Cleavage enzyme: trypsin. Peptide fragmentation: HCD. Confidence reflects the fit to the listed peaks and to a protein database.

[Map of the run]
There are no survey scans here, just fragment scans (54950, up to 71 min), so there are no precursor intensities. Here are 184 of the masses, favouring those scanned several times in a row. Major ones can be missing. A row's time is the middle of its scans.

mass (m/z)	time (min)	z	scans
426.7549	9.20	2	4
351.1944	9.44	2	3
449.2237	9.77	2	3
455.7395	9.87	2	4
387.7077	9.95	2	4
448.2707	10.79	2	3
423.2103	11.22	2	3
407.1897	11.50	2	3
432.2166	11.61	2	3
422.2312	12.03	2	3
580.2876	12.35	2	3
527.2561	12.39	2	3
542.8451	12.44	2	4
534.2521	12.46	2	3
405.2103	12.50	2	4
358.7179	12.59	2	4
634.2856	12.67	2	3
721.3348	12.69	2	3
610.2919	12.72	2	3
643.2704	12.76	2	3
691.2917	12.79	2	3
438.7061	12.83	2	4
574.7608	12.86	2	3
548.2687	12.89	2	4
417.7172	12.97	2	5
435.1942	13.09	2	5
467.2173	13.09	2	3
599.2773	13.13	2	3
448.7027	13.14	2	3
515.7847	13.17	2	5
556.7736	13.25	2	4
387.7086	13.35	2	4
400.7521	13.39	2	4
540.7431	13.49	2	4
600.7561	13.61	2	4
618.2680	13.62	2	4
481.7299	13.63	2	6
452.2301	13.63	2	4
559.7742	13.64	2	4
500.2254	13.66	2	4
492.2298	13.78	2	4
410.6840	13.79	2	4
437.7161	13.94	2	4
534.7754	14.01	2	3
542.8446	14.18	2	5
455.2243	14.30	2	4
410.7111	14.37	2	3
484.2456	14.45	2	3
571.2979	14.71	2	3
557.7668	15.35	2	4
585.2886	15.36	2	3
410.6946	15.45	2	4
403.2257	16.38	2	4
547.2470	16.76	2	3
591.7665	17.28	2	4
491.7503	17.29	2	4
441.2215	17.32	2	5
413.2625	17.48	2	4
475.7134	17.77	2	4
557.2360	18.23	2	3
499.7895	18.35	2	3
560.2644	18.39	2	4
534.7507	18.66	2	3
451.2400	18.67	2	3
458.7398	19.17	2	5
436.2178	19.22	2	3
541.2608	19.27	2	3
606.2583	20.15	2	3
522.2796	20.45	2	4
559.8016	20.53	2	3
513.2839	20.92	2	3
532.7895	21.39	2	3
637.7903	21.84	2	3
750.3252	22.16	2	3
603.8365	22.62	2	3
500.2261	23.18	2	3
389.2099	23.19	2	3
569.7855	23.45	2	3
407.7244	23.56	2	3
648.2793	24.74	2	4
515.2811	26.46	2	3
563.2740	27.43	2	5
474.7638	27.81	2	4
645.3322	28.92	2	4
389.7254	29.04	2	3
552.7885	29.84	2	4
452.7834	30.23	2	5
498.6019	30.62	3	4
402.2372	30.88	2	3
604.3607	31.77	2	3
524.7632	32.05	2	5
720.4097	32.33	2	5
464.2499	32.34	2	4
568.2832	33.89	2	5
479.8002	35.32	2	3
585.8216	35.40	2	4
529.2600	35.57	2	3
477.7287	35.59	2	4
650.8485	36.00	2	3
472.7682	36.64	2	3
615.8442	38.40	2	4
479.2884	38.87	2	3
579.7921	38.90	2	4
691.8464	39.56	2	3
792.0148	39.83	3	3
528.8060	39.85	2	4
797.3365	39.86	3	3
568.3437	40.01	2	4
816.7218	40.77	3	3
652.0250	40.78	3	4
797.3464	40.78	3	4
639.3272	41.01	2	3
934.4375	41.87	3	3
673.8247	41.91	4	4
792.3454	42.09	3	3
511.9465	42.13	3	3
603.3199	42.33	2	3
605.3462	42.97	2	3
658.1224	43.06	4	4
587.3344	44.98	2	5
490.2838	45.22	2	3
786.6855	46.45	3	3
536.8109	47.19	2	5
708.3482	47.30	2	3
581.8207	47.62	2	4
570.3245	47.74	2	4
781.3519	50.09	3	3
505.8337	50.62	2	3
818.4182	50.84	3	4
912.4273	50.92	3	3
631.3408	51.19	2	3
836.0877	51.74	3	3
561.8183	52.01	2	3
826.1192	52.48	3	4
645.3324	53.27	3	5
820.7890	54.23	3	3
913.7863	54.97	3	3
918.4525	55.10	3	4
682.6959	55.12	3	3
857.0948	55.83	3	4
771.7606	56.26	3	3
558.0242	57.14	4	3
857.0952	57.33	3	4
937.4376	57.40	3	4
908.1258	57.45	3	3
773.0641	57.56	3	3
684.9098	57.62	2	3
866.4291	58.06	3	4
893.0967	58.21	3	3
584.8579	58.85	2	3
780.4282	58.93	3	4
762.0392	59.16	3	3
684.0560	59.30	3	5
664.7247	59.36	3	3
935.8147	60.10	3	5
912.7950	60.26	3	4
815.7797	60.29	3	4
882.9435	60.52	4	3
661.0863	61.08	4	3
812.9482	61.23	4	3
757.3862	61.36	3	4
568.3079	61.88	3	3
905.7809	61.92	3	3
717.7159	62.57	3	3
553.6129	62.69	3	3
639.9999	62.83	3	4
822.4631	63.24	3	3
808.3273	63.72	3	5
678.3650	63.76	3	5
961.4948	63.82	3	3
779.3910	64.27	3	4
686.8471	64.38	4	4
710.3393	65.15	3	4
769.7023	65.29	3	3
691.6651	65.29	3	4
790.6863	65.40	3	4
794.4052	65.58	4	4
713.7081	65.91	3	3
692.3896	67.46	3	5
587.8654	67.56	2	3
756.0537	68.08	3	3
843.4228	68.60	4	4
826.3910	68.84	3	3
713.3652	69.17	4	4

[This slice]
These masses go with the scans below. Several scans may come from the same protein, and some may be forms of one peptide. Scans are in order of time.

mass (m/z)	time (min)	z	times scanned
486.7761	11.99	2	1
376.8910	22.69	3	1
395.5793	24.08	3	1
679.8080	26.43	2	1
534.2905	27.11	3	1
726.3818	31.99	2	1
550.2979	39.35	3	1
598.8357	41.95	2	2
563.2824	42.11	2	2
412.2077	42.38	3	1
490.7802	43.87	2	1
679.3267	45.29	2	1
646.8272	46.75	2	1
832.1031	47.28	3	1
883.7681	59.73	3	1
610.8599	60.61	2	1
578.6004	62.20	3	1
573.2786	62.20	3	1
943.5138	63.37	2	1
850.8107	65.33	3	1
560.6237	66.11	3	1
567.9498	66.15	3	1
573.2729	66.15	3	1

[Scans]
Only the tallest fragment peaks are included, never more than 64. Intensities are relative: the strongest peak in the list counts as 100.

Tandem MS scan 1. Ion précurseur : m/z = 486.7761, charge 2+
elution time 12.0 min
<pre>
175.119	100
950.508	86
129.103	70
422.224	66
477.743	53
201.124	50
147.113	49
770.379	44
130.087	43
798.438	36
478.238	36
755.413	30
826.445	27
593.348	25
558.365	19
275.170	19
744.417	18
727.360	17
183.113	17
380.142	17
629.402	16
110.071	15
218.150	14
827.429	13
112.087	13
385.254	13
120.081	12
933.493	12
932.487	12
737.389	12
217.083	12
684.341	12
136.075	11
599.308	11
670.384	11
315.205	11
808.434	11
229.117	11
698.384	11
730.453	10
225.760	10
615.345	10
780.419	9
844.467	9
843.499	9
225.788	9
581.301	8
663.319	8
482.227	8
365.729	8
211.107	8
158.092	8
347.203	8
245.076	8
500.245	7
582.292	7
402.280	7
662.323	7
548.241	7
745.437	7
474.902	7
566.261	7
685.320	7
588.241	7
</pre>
Labelled peaks: 112.087 is imm(R-17), 129.103 is y1-18, 130.087 is y1-17, 147.113 is y1, 201.124 is a2, 211.107 is b2-18, 218.150 is y2, 229.117 is b2, 275.170 is y3, 315.205 is y6(2+), 482.227 is b4-18, 500.245 is b4, 581.301 is b5-18, 582.292 is b5-17, 599.308 is b5, 629.402 is y6, 670.384 is a6, 698.384 is b6, 737.389 is b7-18, 755.413 is b7, 808.434 is b8-18, 826.445 is b8, 843.499 is y8
Top candidate: EVDRVVGAK
Confidence in the match: 99%
Next best: nothing close

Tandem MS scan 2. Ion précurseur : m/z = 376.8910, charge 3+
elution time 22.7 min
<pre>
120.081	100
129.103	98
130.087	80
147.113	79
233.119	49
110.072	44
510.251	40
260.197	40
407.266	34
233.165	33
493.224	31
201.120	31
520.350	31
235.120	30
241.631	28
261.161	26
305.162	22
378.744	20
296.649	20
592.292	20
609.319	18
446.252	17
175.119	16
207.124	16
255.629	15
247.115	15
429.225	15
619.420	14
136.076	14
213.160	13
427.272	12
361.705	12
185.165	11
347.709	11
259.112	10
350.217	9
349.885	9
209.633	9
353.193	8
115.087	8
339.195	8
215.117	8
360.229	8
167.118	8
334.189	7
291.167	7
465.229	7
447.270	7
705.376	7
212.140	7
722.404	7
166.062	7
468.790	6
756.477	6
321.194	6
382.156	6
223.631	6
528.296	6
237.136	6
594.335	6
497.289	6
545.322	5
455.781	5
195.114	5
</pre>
Labelled peaks: 110.072 is imm(H), 120.081 is imm(F), 129.103 is y1-18, 130.087 is y1-17, 147.113 is y1, 185.165 is VI-28 internal, 207.124 is PH-28 internal, 212.140 is b2-64, 213.160 is VI internal, 233.165 is IF-28 internal, 235.120 is PH internal, 237.136 is HV internal, 247.115 is b4-17(2+), 255.629 is b4(2+), 259.112 is b2-17, 260.197 is y2, 261.161 is IF internal, 296.649 is b5-17(2+), 305.162 is b5(2+), 334.189 is PHV internal, 350.217 is HVI internal, 353.193 is b6-17(2+), 360.229 is VIF internal, 361.705 is b6(2+), 378.744 is y6(2+), 382.156 is M(+15.99)PH internal, 407.266 is y3, 427.272 is y7(2+), 446.252 is b4-64, 447.270 is PHVI internal, 493.224 is b4-17, 497.289 is HVIF internal, 510.251 is b4, 520.350 is y4, 545.322 is b5-64, 592.292 is b5-17, 609.319 is b5, 619.420 is y5, 705.376 is b6-17, 722.404 is b6, 756.477 is y6
Top candidate: KM(+15.99)PHVIFLK
Confidence in the match: 99%
Next best: nothing close

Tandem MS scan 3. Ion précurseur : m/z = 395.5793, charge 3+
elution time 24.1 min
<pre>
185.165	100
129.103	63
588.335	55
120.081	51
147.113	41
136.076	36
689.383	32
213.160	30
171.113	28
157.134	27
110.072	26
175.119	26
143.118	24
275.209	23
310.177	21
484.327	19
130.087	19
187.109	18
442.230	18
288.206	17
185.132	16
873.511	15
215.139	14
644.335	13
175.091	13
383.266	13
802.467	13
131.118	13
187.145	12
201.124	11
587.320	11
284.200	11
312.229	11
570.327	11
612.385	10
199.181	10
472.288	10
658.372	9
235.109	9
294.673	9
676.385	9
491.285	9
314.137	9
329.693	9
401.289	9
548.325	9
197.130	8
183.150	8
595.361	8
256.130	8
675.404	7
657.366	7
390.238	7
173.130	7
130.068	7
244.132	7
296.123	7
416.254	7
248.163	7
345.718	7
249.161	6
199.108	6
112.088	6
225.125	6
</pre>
Labelled peaks: 129.103 is y1-18, 130.087 is y1-17, 147.113 is y1, 185.165 is a2, 187.109 is y3-17(2+), 213.160 is b2, 275.209 is y2, 284.200 is IVA internal, 294.673 is y5(2+), 296.123 is PTD-18 internal, 312.229 is b3, 314.137 is PTD internal, 383.266 is b4, 390.238 is y3, 442.230 is PTDK internal, 491.285 is y4, 570.327 is y5-18, 588.335 is y5, 689.383 is y6, 802.467 is y7, 873.511 is y8
Top candidate: VIVAITPTDKK
Confidence in the match: 99%
Next best: nothing close

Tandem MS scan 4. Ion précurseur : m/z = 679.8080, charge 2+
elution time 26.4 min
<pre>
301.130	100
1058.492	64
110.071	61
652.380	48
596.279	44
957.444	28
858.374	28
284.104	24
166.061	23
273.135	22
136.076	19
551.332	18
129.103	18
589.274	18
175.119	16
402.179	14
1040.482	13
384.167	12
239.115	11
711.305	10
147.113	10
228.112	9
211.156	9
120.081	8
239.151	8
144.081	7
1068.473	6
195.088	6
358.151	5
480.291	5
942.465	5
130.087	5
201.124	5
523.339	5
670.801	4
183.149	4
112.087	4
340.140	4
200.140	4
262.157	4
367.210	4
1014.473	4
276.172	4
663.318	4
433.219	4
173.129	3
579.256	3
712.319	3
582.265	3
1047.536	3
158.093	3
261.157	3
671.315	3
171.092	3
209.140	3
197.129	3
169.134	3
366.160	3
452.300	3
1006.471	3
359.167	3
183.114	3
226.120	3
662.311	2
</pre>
Labelled peaks: 110.071 is imm(H), 112.087 is imm(R-17), 120.081 is imm(F), 136.076 is imm(Y), 158.093 is y1-17, 173.129 is TV-28 internal, 175.119 is y1, 183.114 is TV-18 internal, 201.124 is TV internal, 239.115 is HT internal, 273.135 is a2, 301.130 is b2, 359.167 is y3-17, 384.167 is b3-18, 402.179 is b3, 433.219 is y4, 579.256 is y5-17, 589.274 is y10-18(2+), 596.279 is y5, 670.801 is parent-18(2+), 711.305 is y6, 858.374 is y7, 957.444 is y8, 1040.482 is y9-18, 1058.492 is y9
Top candidate: YHTVFDYGNSR
Confidence in the match: 99%
Next best: nothing close

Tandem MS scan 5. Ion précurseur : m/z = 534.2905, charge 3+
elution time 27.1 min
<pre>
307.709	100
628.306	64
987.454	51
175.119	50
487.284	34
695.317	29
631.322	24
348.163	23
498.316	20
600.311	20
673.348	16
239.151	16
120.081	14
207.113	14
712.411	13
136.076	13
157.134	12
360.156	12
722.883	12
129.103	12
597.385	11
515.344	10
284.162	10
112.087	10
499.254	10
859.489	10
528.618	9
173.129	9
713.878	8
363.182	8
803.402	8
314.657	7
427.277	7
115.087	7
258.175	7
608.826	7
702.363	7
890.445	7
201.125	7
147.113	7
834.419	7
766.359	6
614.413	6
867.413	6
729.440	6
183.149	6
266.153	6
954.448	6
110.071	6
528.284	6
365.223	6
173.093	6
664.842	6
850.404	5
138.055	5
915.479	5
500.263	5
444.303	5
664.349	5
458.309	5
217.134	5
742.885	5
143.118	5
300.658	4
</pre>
Labelled peaks: 112.087 is imm(R-17), 175.119 is y1, 258.175 is y4(2+), 307.709 is y5(2+), 365.223 is y6(2+), 427.277 is y3-17, 444.303 is y3, 498.316 is y4-17, 515.344 is y4, 528.284 is parent-18(3+), 528.618 is parent-17(3+), 597.385 is y5-17, 614.413 is y5, 712.411 is y6-17, 713.878 is b14(2+), 729.440 is y6, 987.454 is b10
Top candidate: MTGNGVNVVDVAIRR
Confidence in the match: 90%
Next best: nothing close

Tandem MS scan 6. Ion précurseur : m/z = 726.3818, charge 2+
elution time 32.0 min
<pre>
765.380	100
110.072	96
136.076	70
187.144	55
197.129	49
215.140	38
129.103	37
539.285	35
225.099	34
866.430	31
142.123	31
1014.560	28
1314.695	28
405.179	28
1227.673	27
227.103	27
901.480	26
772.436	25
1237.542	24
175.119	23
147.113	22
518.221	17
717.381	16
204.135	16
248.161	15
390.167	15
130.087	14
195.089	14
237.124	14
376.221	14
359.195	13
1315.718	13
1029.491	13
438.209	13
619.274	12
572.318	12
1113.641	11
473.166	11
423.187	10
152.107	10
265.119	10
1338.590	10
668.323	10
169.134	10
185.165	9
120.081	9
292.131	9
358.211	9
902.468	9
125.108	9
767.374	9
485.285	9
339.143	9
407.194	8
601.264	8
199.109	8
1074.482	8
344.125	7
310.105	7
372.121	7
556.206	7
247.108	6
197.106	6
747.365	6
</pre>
Labelled peaks: 110.072 is imm(H), 175.119 is y1, 197.106 is a2, 225.099 is b2, 339.143 is b3, 438.209 is b4, 485.285 is y4, 572.318 is y5, 717.381 is parent-18(2+), 767.374 is b7, 772.436 is y7, 901.480 is y8, 1014.560 is y9, 1113.641 is y10, 1227.673 is y11, 1314.695 is y12
Top candidate: HSNVLESLSPNVR
Confidence in the match: 99%
Next best: nothing close

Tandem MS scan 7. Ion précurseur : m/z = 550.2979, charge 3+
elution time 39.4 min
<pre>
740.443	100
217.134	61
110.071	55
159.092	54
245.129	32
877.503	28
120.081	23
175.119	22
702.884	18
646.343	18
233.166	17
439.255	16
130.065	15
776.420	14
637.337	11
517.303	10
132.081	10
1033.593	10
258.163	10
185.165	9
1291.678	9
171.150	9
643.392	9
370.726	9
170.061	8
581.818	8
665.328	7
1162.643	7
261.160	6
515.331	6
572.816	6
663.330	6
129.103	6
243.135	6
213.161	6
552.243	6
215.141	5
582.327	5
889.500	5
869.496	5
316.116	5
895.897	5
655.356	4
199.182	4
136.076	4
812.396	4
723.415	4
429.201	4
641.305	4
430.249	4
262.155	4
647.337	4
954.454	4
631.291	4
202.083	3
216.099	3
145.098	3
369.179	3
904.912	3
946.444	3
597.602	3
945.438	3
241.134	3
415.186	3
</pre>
Labelled peaks: 110.071 is imm(H), 120.081 is imm(F), 175.119 is y1, 215.141 is IE-28 internal, 217.134 is a2, 233.166 is FI-28 internal, 243.135 is IE internal, 245.129 is b2, 261.160 is FI internal, 316.116 is EEG internal, 370.726 is y6(2+), 415.186 is EEGV internal, 429.201 is IEEG internal, 439.255 is y7(2+), 515.331 is y4, 517.303 is y9(2+), 572.816 is y10-18(2+), 581.818 is y10(2+), 637.337 is y11-18(2+), 643.392 is y5, 646.343 is y11(2+), 702.884 is y12(2+), 723.415 is y6-17, 740.443 is y6, 776.420 is y13(2+), 877.503 is y7, 1033.593 is y9, 1162.643 is y10, 1291.678 is y11
Top candidate: PFIEEGVHPQNLIR
Confidence in the match: 99%
Next best: nothing close

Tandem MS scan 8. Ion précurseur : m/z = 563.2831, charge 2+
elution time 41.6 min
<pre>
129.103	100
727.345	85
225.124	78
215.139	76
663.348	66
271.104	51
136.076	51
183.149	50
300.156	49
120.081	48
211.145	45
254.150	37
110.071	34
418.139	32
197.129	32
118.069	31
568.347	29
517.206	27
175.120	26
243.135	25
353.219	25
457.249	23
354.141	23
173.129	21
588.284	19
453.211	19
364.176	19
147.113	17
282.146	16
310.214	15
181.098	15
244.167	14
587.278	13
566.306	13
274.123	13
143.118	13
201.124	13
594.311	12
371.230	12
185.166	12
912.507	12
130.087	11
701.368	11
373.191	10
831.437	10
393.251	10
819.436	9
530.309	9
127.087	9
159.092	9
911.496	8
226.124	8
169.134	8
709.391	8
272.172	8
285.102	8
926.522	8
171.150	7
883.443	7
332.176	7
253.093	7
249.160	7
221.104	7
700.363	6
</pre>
Labelled peaks: 110.071 is imm(H), 215.139 is a2, 225.124 is b2-18, 226.124 is b2-18 13C, 243.135 is b2, 253.093 is y2-18, 254.150 is GVP internal, 271.104 is y2, 282.146 is b3-18, 300.156 is b3, 310.214 is VPI internal, 332.176 is y6-64(2+), 354.141 is y3-64, 364.176 is y6(2+), 418.139 is y3, 453.211 is y4-64, 457.249 is PIVM(+15.99) internal, 517.206 is y4, 594.311 is PIVM(+15.99)H internal, 663.348 is y6-64, 727.345 is y6, 819.436 is y8-64, 883.443 is y8
Top candidate: ELGVPIVM(+15.99)HD
Confidence in the match: 99%
Next best: nothing close
Source protein: Ribulose bisphosphate carboxylase large chain (rbcL, P11383)

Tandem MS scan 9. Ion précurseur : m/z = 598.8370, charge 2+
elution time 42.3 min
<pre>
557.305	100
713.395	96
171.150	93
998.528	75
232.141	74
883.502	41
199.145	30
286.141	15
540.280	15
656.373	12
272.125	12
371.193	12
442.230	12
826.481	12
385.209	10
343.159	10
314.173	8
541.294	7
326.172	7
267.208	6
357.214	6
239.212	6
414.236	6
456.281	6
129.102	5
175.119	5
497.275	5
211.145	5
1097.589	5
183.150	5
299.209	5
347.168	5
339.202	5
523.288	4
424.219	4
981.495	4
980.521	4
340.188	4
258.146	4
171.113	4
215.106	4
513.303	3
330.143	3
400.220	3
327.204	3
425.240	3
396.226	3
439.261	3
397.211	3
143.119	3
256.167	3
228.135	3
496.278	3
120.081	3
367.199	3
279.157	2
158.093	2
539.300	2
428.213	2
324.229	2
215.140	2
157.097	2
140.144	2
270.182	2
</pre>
Labelled peaks: 129.102 is GV-28 internal, 143.119 is GL-28 internal, 157.097 is GV internal, 158.093 is y1-17, 171.113 is GL internal, 171.150 is a2, 175.119 is y1, 183.150 is PI-28 internal, 199.145 is b2, 211.145 is PI internal, 228.135 is GLG internal, 232.141 is y2, 270.182 is LGV internal, 272.125 is VDG internal, 286.141 is DGL internal, 314.173 is b3, 326.172 is PID internal, 327.204 is GLGV internal, 330.143 is y3-17, 343.159 is DGLG internal, 347.168 is y3, 371.193 is b4, 385.209 is VDGL internal, 425.240 is VPID internal, 513.303 is a6, 523.288 is b6-18, 539.300 is y5-18, 540.280 is y5-17, 541.294 is b6, 557.305 is y5, 656.373 is y6, 713.395 is y7, 826.481 is y8, 883.502 is y9, 980.521 is y10-18, 981.495 is y10-17, 998.528 is y10, 1097.589 is y11
Top candidate: VVDGLGVPIDGR
Confidence in the match: 99%
Next best: nothing close

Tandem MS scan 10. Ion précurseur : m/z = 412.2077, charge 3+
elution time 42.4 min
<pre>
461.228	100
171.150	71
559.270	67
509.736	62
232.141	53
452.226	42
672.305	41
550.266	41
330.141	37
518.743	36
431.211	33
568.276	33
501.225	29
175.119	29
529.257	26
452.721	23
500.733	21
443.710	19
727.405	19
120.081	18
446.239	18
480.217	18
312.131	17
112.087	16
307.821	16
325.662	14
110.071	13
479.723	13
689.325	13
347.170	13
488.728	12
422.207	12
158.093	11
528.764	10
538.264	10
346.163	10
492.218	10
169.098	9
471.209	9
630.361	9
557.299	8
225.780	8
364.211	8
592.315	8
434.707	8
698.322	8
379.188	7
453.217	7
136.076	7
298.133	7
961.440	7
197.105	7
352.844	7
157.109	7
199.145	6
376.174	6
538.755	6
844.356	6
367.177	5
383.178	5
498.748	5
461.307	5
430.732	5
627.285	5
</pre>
Compared with scan 9, this peptide measures about 37.94 Da heavier. Recurring here: scan 9's b2, y1 and y2.
Labelled peaks: 112.087 is imm(R-17), 157.109 is y1-18, 158.093 is y1-17, 171.150 is a2, 175.119 is y1, 199.145 is b2, 232.141 is y2, 298.133 is y5(2+), 307.821 is y9(3+), 346.163 is y10(3+), 376.174 is y7(2+), 379.188 is y11(3+), 452.226 is y9-18(2+), 461.228 is y9(2+), 509.736 is y10-18(2+), 518.743 is y10(2+), 559.270 is y11-18(2+), 568.276 is y11(2+)
Top candidate: VVDGLGVPIDGR with a calcium ion in place of two protons (+37.947 Da) (unlocalised)
Confidence in the match: 90%
Next best: nothing close

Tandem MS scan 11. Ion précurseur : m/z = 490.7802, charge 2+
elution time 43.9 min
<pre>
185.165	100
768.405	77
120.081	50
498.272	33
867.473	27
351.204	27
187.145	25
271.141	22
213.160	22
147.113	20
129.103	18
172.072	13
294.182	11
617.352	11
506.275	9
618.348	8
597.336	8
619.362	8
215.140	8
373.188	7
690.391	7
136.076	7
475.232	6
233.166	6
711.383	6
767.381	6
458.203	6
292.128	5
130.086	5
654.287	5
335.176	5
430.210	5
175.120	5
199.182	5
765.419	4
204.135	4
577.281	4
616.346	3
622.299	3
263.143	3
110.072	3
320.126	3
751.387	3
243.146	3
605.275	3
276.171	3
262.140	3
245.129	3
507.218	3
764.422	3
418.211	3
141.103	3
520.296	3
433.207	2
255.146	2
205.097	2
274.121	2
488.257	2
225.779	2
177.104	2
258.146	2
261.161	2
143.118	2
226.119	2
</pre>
Labelled peaks: 120.081 is imm(F), 129.103 is y1-18, 130.086 is y1-17, 147.113 is y1, 172.072 is GN internal, 177.104 is FG-28 internal, 185.165 is a2, 205.097 is FG internal, 213.160 is b2, 271.141 is VGN internal, 276.171 is y2-18, 294.182 is y2, 351.204 is y3, 418.211 is GNVF internal, 498.272 is y4, 597.336 is y5, 711.383 is y6, 768.405 is y7, 867.473 is y8
Top candidate: IVGNVFGFK
Confidence in the match: 99%
Next best: nothing close
Source protein: Ribulose bisphosphate carboxylase large chain (rbcL, P11383)

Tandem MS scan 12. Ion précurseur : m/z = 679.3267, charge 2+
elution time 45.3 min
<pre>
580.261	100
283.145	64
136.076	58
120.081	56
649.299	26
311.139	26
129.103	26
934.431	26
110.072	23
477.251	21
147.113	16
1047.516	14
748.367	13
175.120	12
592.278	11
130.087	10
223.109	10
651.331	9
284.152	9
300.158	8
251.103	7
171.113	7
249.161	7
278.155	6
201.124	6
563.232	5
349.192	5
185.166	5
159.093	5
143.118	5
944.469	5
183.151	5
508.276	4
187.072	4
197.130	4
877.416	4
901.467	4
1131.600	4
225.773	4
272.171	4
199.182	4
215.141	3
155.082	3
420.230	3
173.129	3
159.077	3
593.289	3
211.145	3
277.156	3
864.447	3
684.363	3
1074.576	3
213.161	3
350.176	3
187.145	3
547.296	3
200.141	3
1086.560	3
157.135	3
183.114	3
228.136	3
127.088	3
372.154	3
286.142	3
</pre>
Labelled peaks: 120.081 is imm(F), 129.103 is y1-18, 130.087 is y1-17, 136.076 is imm(Y), 143.118 is LG-28 internal, 147.113 is y1, 159.077 is GE-28 internal, 171.113 is LG internal, 187.072 is GE internal, 249.161 is YL-28 internal, 277.156 is YL internal, 278.155 is y2, 283.145 is a2, 286.142 is GEV internal, 300.158 is LGE internal, 311.139 is b2, 349.192 is y3, 420.230 is y4, 477.251 is y5, 592.278 is y6, 649.299 is y7, 748.367 is y8, 877.416 is y9, 934.431 is y10, 1047.516 is y11
Top candidate: FYLGEVGN(+0.98)GAAMK
Confidence in the match: 99%
Next best: nothing close

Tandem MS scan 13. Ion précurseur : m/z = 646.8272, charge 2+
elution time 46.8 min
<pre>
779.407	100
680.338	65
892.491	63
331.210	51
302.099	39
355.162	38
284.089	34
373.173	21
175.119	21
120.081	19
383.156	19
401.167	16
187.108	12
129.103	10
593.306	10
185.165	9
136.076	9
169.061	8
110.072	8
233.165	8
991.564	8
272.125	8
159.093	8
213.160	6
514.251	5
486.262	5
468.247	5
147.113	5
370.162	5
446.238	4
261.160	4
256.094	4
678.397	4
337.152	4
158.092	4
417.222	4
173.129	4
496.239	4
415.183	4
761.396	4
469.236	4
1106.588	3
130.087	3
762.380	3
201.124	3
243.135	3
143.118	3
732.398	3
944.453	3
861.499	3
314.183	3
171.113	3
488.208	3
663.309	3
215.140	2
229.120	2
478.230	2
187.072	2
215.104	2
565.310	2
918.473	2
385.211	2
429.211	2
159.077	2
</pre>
Labelled peaks: 120.081 is imm(F), 158.092 is y1-17, 159.077 is a2, 169.061 is b2-18, 175.119 is y1, 185.165 is VI-28 internal, 187.072 is b2, 187.108 is VS internal, 213.160 is VI internal, 215.104 is DV internal, 272.125 is GDV internal, 284.089 is b3-18, 302.099 is b3, 314.183 is y3-17, 331.210 is y3, 373.173 is a4, 383.156 is b4-18, 385.211 is GDVI internal, 401.167 is b4, 429.211 is y4-17, 446.238 is y4, 496.239 is b5-18, 514.251 is b5, 593.306 is y5, 663.309 is y6-17, 680.338 is y6, 761.396 is y7-18, 762.380 is y7-17, 779.407 is y7, 892.491 is y8, 991.564 is y9, 1106.588 is y10
Top candidate: EGDVIVSFDGVR
Confidence in the match: 99%
Next best: nothing close

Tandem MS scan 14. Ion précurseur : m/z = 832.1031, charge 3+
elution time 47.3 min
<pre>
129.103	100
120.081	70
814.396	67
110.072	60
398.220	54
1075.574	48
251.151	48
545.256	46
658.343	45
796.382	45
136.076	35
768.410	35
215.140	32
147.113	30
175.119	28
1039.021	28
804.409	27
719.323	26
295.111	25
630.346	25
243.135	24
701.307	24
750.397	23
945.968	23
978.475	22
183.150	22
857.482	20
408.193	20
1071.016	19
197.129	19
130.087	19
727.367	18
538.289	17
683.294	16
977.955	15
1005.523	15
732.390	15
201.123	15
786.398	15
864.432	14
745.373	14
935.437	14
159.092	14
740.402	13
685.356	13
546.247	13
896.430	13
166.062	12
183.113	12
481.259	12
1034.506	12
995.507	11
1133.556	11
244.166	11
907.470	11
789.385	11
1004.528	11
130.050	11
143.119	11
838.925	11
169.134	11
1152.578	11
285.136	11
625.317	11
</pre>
Labelled peaks: 120.081 is imm(F), 129.103 is y1-18, 130.087 is y1-17, 147.113 is y1, 538.289 is b11(2+), 750.397 is b16-17(2+), 768.410 is b8-18, 857.482 is b9, 907.470 is y9, 945.968 is b20(2+), 1004.528 is b10, 1075.574 is b11
Top candidate: KVEISGATAFAVSGTPADSTSIGLSK
Confidence in the match: 60%
Next best: another sequence or form (40%)

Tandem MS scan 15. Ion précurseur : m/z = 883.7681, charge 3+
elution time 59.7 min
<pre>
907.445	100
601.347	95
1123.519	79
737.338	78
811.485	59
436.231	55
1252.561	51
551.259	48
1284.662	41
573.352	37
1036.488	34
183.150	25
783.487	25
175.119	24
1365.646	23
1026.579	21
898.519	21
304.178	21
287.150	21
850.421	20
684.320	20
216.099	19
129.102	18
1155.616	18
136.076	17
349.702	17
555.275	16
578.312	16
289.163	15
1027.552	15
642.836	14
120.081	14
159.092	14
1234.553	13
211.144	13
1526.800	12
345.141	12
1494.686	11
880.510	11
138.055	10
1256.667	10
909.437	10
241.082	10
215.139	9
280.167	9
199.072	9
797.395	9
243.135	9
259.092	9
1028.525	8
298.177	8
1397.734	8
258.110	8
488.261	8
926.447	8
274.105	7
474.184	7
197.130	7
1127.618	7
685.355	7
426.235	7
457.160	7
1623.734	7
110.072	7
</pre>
Labelled peaks: 120.081 is imm(F), 159.092 is imm(W), 175.119 is y1, 183.150 is IP-28 internal, 211.144 is IP internal, 215.139 is EL-28 internal, 216.099 is SQ internal, 241.082 is EE-18 internal, 243.135 is EL internal, 258.110 is QE internal, 259.092 is EE internal, 274.105 is SEG internal, 280.167 is PSI-18 internal, 287.150 is b2-17, 289.163 is y2, 298.177 is PSI internal, 304.178 is b2, 345.141 is SQE internal, 349.702 is b6(2+), 426.235 is PISQ internal, 436.231 is y3, 474.184 is SQEE internal, 488.261 is b4, 551.259 is y4, 555.275 is PISQE internal, 573.352 is a5, 578.312 is b10(2+), 601.347 is b5, 642.836 is b11(2+), 684.320 is PISQEE internal, 737.338 is y5, 783.487 is a7, 811.485 is b7, 850.421 is y6, 880.510 is b8-18, 898.519 is b8, 907.445 is y7, 1026.579 is b9, 1036.488 is y8, 1123.519 is y9, 1127.618 is a10, 1155.616 is b10, 1234.553 is y10-18, 1252.561 is y10, 1256.667 is a11, 1284.662 is b11, 1365.646 is y11, 1397.734 is b12, 1494.686 is y12, 1526.800 is b13, 1623.734 is y13
Top candidate: FRPSIPISQEELESEGLWDFNR
Confidence in the match: 99%
Next best: nothing close

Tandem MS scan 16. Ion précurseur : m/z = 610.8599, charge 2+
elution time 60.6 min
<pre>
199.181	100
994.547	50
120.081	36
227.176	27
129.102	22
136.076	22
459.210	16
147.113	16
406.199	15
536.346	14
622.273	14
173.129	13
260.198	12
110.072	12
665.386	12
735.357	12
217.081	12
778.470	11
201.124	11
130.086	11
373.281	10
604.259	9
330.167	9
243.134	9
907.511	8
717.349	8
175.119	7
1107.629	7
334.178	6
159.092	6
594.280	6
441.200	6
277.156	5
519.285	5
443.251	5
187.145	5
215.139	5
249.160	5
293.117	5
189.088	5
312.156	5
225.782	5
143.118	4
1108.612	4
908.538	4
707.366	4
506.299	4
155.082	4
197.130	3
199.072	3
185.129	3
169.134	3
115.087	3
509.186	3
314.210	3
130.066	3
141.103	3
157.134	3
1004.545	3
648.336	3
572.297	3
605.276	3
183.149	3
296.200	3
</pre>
Labelled peaks: 129.102 is y1-18, 130.086 is y1-17, 136.076 is imm(Y), 147.113 is y1, 173.129 is LS-28 internal, 189.088 is SE-28 internal, 199.072 is SE-18 internal, 199.181 is a2, 201.124 is LS internal, 215.139 is EI-28 internal, 217.081 is SE internal, 227.176 is b2, 243.134 is EI internal, 249.160 is YL-28 internal, 260.198 is y2, 277.156 is YL internal, 296.200 is b3-18, 312.156 is LSE-18 internal, 314.210 is b3, 330.167 is LSE internal, 373.281 is y3, 406.199 is IEY internal, 443.251 is b4, 459.210 is SEIE internal, 519.285 is IEYL internal, 536.346 is y4, 665.386 is y5, 778.470 is y6, 907.511 is y7, 994.547 is y8, 1107.629 is y9
Top candidate: LLSEIEYLLK
Confidence in the match: 99%
Next best: nothing close

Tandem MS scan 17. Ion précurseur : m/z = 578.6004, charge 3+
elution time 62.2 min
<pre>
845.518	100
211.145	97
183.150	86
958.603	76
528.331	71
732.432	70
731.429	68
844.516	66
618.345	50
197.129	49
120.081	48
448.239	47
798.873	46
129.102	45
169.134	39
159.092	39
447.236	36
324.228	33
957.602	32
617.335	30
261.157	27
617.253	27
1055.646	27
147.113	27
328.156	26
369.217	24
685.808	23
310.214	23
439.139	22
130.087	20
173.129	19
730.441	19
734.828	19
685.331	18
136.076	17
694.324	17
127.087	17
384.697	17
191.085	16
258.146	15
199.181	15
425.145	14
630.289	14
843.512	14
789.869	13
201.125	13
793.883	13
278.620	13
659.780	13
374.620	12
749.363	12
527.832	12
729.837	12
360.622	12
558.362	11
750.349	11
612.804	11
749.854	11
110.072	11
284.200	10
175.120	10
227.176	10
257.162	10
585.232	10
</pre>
Labelled peaks: 129.102 is y1-18, 130.087 is y1-17, 136.076 is imm(Y), 147.113 is y1, 159.092 is imm(W), 191.085 is a2, 257.162 is y2-18, 258.146 is y2-17, 558.362 is y5, 612.804 is y10(2+), 685.331 is y11-18(2+), 694.324 is y11(2+), 749.363 is y12-18(2+), 749.854 is y12-17(2+), 750.349 is y12-17(2+) 13C, 793.883 is y13(2+)
Top candidate: M(+15.99)AQYAEELWGLLQK + a calcium ion in place of two protons (+37.947 Da) (site open)
Confidence in the match: 35%
Next best: another sequence or form (65%)

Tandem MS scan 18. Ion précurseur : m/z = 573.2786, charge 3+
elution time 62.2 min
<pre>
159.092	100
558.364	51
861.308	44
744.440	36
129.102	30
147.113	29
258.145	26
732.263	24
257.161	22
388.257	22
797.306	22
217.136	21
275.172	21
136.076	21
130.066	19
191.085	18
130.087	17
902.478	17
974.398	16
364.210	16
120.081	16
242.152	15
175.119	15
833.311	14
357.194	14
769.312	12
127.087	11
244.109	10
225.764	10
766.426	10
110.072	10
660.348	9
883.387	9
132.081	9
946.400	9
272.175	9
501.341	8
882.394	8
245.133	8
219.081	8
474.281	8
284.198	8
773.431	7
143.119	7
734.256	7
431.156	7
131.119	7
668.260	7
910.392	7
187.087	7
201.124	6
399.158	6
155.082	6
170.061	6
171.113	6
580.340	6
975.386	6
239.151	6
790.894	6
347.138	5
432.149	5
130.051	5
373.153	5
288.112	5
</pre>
Labelled peaks: 129.102 is y1-18, 130.087 is y1-17, 136.076 is imm(Y), 143.119 is GL-28 internal, 147.113 is y1, 155.082 is b2-64, 159.092 is imm(W), 171.113 is GL internal, 191.085 is a2, 219.081 is b2, 242.152 is LQ internal, 244.109 is WG internal, 257.161 is y2-18, 258.145 is y2-17, 275.172 is y2, 284.198 is GLL internal, 347.138 is b3, 357.194 is LWG internal, 364.210 is y6-17(2+), 388.257 is y3, 501.341 is y4, 558.364 is y5, 732.263 is b6, 744.440 is y6, 797.306 is b7-64, 833.311 is a7, 861.308 is b7, 910.392 is b8-64, 946.400 is a8, 974.398 is b8
Top candidate: M(+15.99)AQYAEELWGLLQK, carrying a sodium ion in place of a proton (+21.982 Da) at an undetermined site
Confidence in the match: 90%
Next best: nothing close

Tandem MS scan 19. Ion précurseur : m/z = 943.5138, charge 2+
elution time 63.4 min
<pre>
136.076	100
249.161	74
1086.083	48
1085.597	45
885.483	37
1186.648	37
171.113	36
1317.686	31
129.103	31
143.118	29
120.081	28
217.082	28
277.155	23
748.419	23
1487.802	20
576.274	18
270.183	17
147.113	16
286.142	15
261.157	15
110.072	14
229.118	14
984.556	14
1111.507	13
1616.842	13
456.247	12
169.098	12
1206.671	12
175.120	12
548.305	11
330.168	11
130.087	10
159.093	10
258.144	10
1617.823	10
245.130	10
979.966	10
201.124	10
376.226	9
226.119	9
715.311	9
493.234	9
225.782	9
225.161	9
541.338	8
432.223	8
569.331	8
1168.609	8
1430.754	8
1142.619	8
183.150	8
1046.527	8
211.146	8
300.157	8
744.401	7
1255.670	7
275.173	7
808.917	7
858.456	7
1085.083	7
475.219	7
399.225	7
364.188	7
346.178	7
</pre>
Labelled peaks: 110.072 is imm(H), 129.103 is y1-18, 130.087 is y1-17, 143.118 is a2, 147.113 is y1, 171.113 is b2, 201.124 is TV internal, 229.118 is VE internal, 258.144 is y2-17, 270.183 is b3, 275.173 is y2, 286.142 is VEG internal, 300.157 is EGL internal, 346.178 is LMT internal, 399.225 is b4, 456.247 is b5, 541.338 is a6, 548.305 is y5, 569.331 is b6, 744.401 is y14(2+), 748.419 is y7, 808.917 is y15(2+), 858.456 is y16(2+), 885.483 is y8, 984.556 is y9, 1085.597 is y10, 1186.648 is y11, 1317.686 is y12, 1487.802 is y14, 1616.842 is y15
Top candidate: GIVEGLMTTVHSLTATQK
Confidence in the match: 45%
Next best: GIVEGLMTTVHSITATQK (45%)

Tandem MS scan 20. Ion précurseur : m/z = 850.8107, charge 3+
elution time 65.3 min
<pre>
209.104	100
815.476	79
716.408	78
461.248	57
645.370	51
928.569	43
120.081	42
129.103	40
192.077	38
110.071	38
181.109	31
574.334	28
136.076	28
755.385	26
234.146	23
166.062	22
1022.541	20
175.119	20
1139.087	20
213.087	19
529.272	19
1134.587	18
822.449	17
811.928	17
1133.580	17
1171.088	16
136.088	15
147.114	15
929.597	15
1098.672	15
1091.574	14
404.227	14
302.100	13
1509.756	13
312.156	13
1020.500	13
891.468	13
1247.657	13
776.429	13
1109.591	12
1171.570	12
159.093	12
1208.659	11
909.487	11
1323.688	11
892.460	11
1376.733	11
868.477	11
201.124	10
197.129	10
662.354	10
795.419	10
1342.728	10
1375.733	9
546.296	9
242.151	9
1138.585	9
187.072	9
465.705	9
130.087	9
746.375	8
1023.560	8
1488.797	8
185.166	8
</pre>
Labelled peaks: 175.119 is y1, 187.072 is b2, 197.129 is PV internal, 201.124 is SL internal, 242.151 is VAA internal, 302.100 is DEG internal, 404.227 is y4, 461.248 is y5, 529.272 is b5, 546.296 is b11-18(2+), 574.334 is y6, 645.370 is y7, 662.354 is b13(2+), 716.408 is y8, 746.375 is b15-18(2+), 755.385 is b15(2+), 811.928 is b16(2+), 815.476 is y9, 822.449 is b8, 868.477 is b17(2+), 891.468 is b9-18, 892.460 is b9-17, 909.487 is b9, 928.569 is y10, 1091.574 is b11-18, 1098.672 is y12, 1109.591 is b11, 1208.659 is b12, 1323.688 is b13, 1342.728 is y14, 1509.756 is b15
Top candidate: GESVRPPVSLSVDEGLLVAALGTAGR
Confidence in the match: 90%
Next best: nothing close

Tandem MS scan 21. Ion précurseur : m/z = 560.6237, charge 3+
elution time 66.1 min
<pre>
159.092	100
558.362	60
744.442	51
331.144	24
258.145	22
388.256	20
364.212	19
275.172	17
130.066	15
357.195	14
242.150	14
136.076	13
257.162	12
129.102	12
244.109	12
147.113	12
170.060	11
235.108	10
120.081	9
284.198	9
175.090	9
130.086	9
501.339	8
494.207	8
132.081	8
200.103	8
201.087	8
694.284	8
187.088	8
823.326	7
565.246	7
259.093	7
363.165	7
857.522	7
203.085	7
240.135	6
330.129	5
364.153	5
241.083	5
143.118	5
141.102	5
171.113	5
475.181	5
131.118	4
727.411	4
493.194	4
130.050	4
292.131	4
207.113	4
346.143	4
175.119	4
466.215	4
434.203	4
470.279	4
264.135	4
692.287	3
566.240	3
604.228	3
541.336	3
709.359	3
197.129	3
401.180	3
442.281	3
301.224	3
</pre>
Relative to scan 18, the neutral mass is about 37.96 Da lighter. Shared peaks include that scan's y1, y2, y3, y4, y5 and y6. Moved by the same mass: scan 18's b6 to 694.284, b7 to 823.326.
Labelled peaks: 129.102 is y1-18, 130.086 is y1-17, 136.076 is imm(Y), 143.118 is GL-28 internal, 147.113 is y1, 159.092 is imm(W), 171.113 is GL internal, 175.090 is a2, 200.103 is AQ internal, 201.087 is AE internal, 203.085 is b2, 207.113 is YA-28 internal, 235.108 is YA internal, 241.083 is EE-18 internal, 242.150 is LQ internal, 244.109 is WG internal, 257.162 is y2-18, 258.145 is y2-17, 259.093 is EE internal, 264.135 is QY-28 internal, 275.172 is y2, 284.198 is GLL internal, 292.131 is QY internal, 330.129 is AEE internal, 331.144 is b3, 346.143 is YAE-18 internal, 357.195 is LWG internal, 363.165 is AQY internal, 364.153 is YAE internal, 364.212 is y6-17(2+), 388.256 is y3, 434.203 is AQYA internal, 466.215 is a4, 470.279 is LWGL internal, 493.194 is YAEE internal, 494.207 is b4, 501.339 is y4, 541.336 is y5-17, 558.362 is y5, 565.246 is b5, 694.284 is b6, 727.411 is y6-17, 744.442 is y6, 823.326 is b7, 857.522 is y7
Top candidate: MAQYAEELWGLLQK
Confidence in the match: 90%
Next best: nothing close

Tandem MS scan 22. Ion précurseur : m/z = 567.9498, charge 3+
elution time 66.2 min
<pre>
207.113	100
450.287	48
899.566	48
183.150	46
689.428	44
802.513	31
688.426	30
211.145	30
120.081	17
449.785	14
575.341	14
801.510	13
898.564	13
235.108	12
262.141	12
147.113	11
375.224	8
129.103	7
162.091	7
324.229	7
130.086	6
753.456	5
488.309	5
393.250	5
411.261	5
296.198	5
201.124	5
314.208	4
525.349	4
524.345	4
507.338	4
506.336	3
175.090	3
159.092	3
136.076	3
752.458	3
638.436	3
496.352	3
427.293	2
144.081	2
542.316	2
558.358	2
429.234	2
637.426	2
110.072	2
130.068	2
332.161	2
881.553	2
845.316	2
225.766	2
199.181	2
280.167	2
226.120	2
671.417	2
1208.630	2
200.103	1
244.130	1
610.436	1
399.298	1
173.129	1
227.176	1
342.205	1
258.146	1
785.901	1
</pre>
Labelled peaks: 129.103 is y1-18, 130.086 is y1-17, 136.076 is imm(Y), 147.113 is y1, 159.092 is imm(W), 175.090 is a2, 258.146 is y2-17, 558.358 is y5, 785.901 is y13(2+), 845.316 is b7, 1208.630 is y10
Top candidate: MAQYAEELWGLLQK plus a sodium ion in place of a proton (+21.982 Da), site not determined
Confidence in the match: 40%
Next best: VTPDDIQAM(+15.99)TPAAIDK (20%); another sequence or form (40%)

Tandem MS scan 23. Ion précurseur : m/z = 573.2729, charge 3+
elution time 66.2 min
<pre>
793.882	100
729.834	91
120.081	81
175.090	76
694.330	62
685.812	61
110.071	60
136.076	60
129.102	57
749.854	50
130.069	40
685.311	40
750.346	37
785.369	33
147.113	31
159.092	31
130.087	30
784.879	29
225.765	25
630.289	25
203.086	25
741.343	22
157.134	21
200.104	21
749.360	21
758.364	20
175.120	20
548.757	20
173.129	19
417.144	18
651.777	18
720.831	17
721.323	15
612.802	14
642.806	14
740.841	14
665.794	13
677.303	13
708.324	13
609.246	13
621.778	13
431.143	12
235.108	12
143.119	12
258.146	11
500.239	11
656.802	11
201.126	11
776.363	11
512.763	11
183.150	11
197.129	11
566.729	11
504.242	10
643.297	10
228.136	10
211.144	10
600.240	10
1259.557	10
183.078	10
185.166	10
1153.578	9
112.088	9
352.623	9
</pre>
Labelled peaks: 129.102 is y1-18, 130.087 is y1-17, 136.076 is imm(Y), 147.113 is y1, 159.092 is imm(W), 175.090 is a2, 200.104 is AQ internal, 203.086 is b2, 235.108 is YA internal, 258.146 is y2-17, 504.242 is y8-17(2+), 512.763 is y8(2+), 612.802 is y10(2+), 685.812 is y11-17(2+), 694.330 is y11(2+), 749.360 is y12-18(2+), 749.854 is y12-17(2+), 758.364 is y12(2+), 784.879 is y13-18(2+), 785.369 is y13-17(2+), 793.882 is y13(2+), 1153.578 is y9
Top candidate: MAQYAEELWGLLQK, carrying a potassium ion in place of a proton (+37.956 Da) at an undetermined site
Confidence in the match: 90%
Next best: nothing close

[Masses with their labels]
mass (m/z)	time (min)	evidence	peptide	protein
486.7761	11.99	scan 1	EVDRVVGAK	-
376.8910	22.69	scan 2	KM(+15.99)PHVIFLK	-
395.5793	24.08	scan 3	VIVAITPTDKK	-
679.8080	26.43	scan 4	YHTVFDYGNSR	-
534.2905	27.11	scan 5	MTGNGVNVVDVAIRR	-
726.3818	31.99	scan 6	HSNVLESLSPNVR	-
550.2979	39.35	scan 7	PFIEEGVHPQNLIR	-
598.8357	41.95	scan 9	VVDGLGVPIDGR	-
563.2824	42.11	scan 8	ELGVPIVM(+15.99)HD	rbcL
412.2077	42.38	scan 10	VVDGLGVPIDGR with a calcium ion in place of two protons (+37.947 Da); the site is not settled	-
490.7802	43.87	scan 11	IVGNVFGFK	rbcL
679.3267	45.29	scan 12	FYLGEVGN(+0.98)GAAMK	-
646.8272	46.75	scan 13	EGDVIVSFDGVR	-
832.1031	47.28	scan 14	KVEISGATAFAVSGTPADSTSIGLSK (uncertain)	-
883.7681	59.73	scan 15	FRPSIPISQEELESEGLWDFNR	-
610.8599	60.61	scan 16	LLSEIEYLLK	-
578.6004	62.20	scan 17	M(+15.99)AQYAEELWGLLQK + a calcium ion in place of two protons (+37.947 Da) (site open) (only a guess)	-
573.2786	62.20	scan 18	M(+15.99)AQYAEELWGLLQK with a sodium ion in place of a proton (+21.982 Da); the site is not settled	-
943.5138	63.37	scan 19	GIVEGLMTTVHSLTATQK (I or L uncertain)	-
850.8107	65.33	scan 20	GESVRPPVSLSVDEGLLVAALGTAGR	-
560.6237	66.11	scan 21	MAQYAEELWGLLQK	-
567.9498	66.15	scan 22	MAQYAEELWGLLQK, carrying a sodium ion in place of a proton (+21.982 Da) at an undetermined site (only a guess)	-
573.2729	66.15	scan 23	MAQYAEELWGLLQK + a potassium ion in place of a proton (+37.956 Da) (site open)	-

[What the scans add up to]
- Scans 8 and 11: 2 peptides of Ribulose bisphosphate carboxylase large chain (rbcL, P11383). These scans cover residues 120-128 and 259-268 of its 477 residues.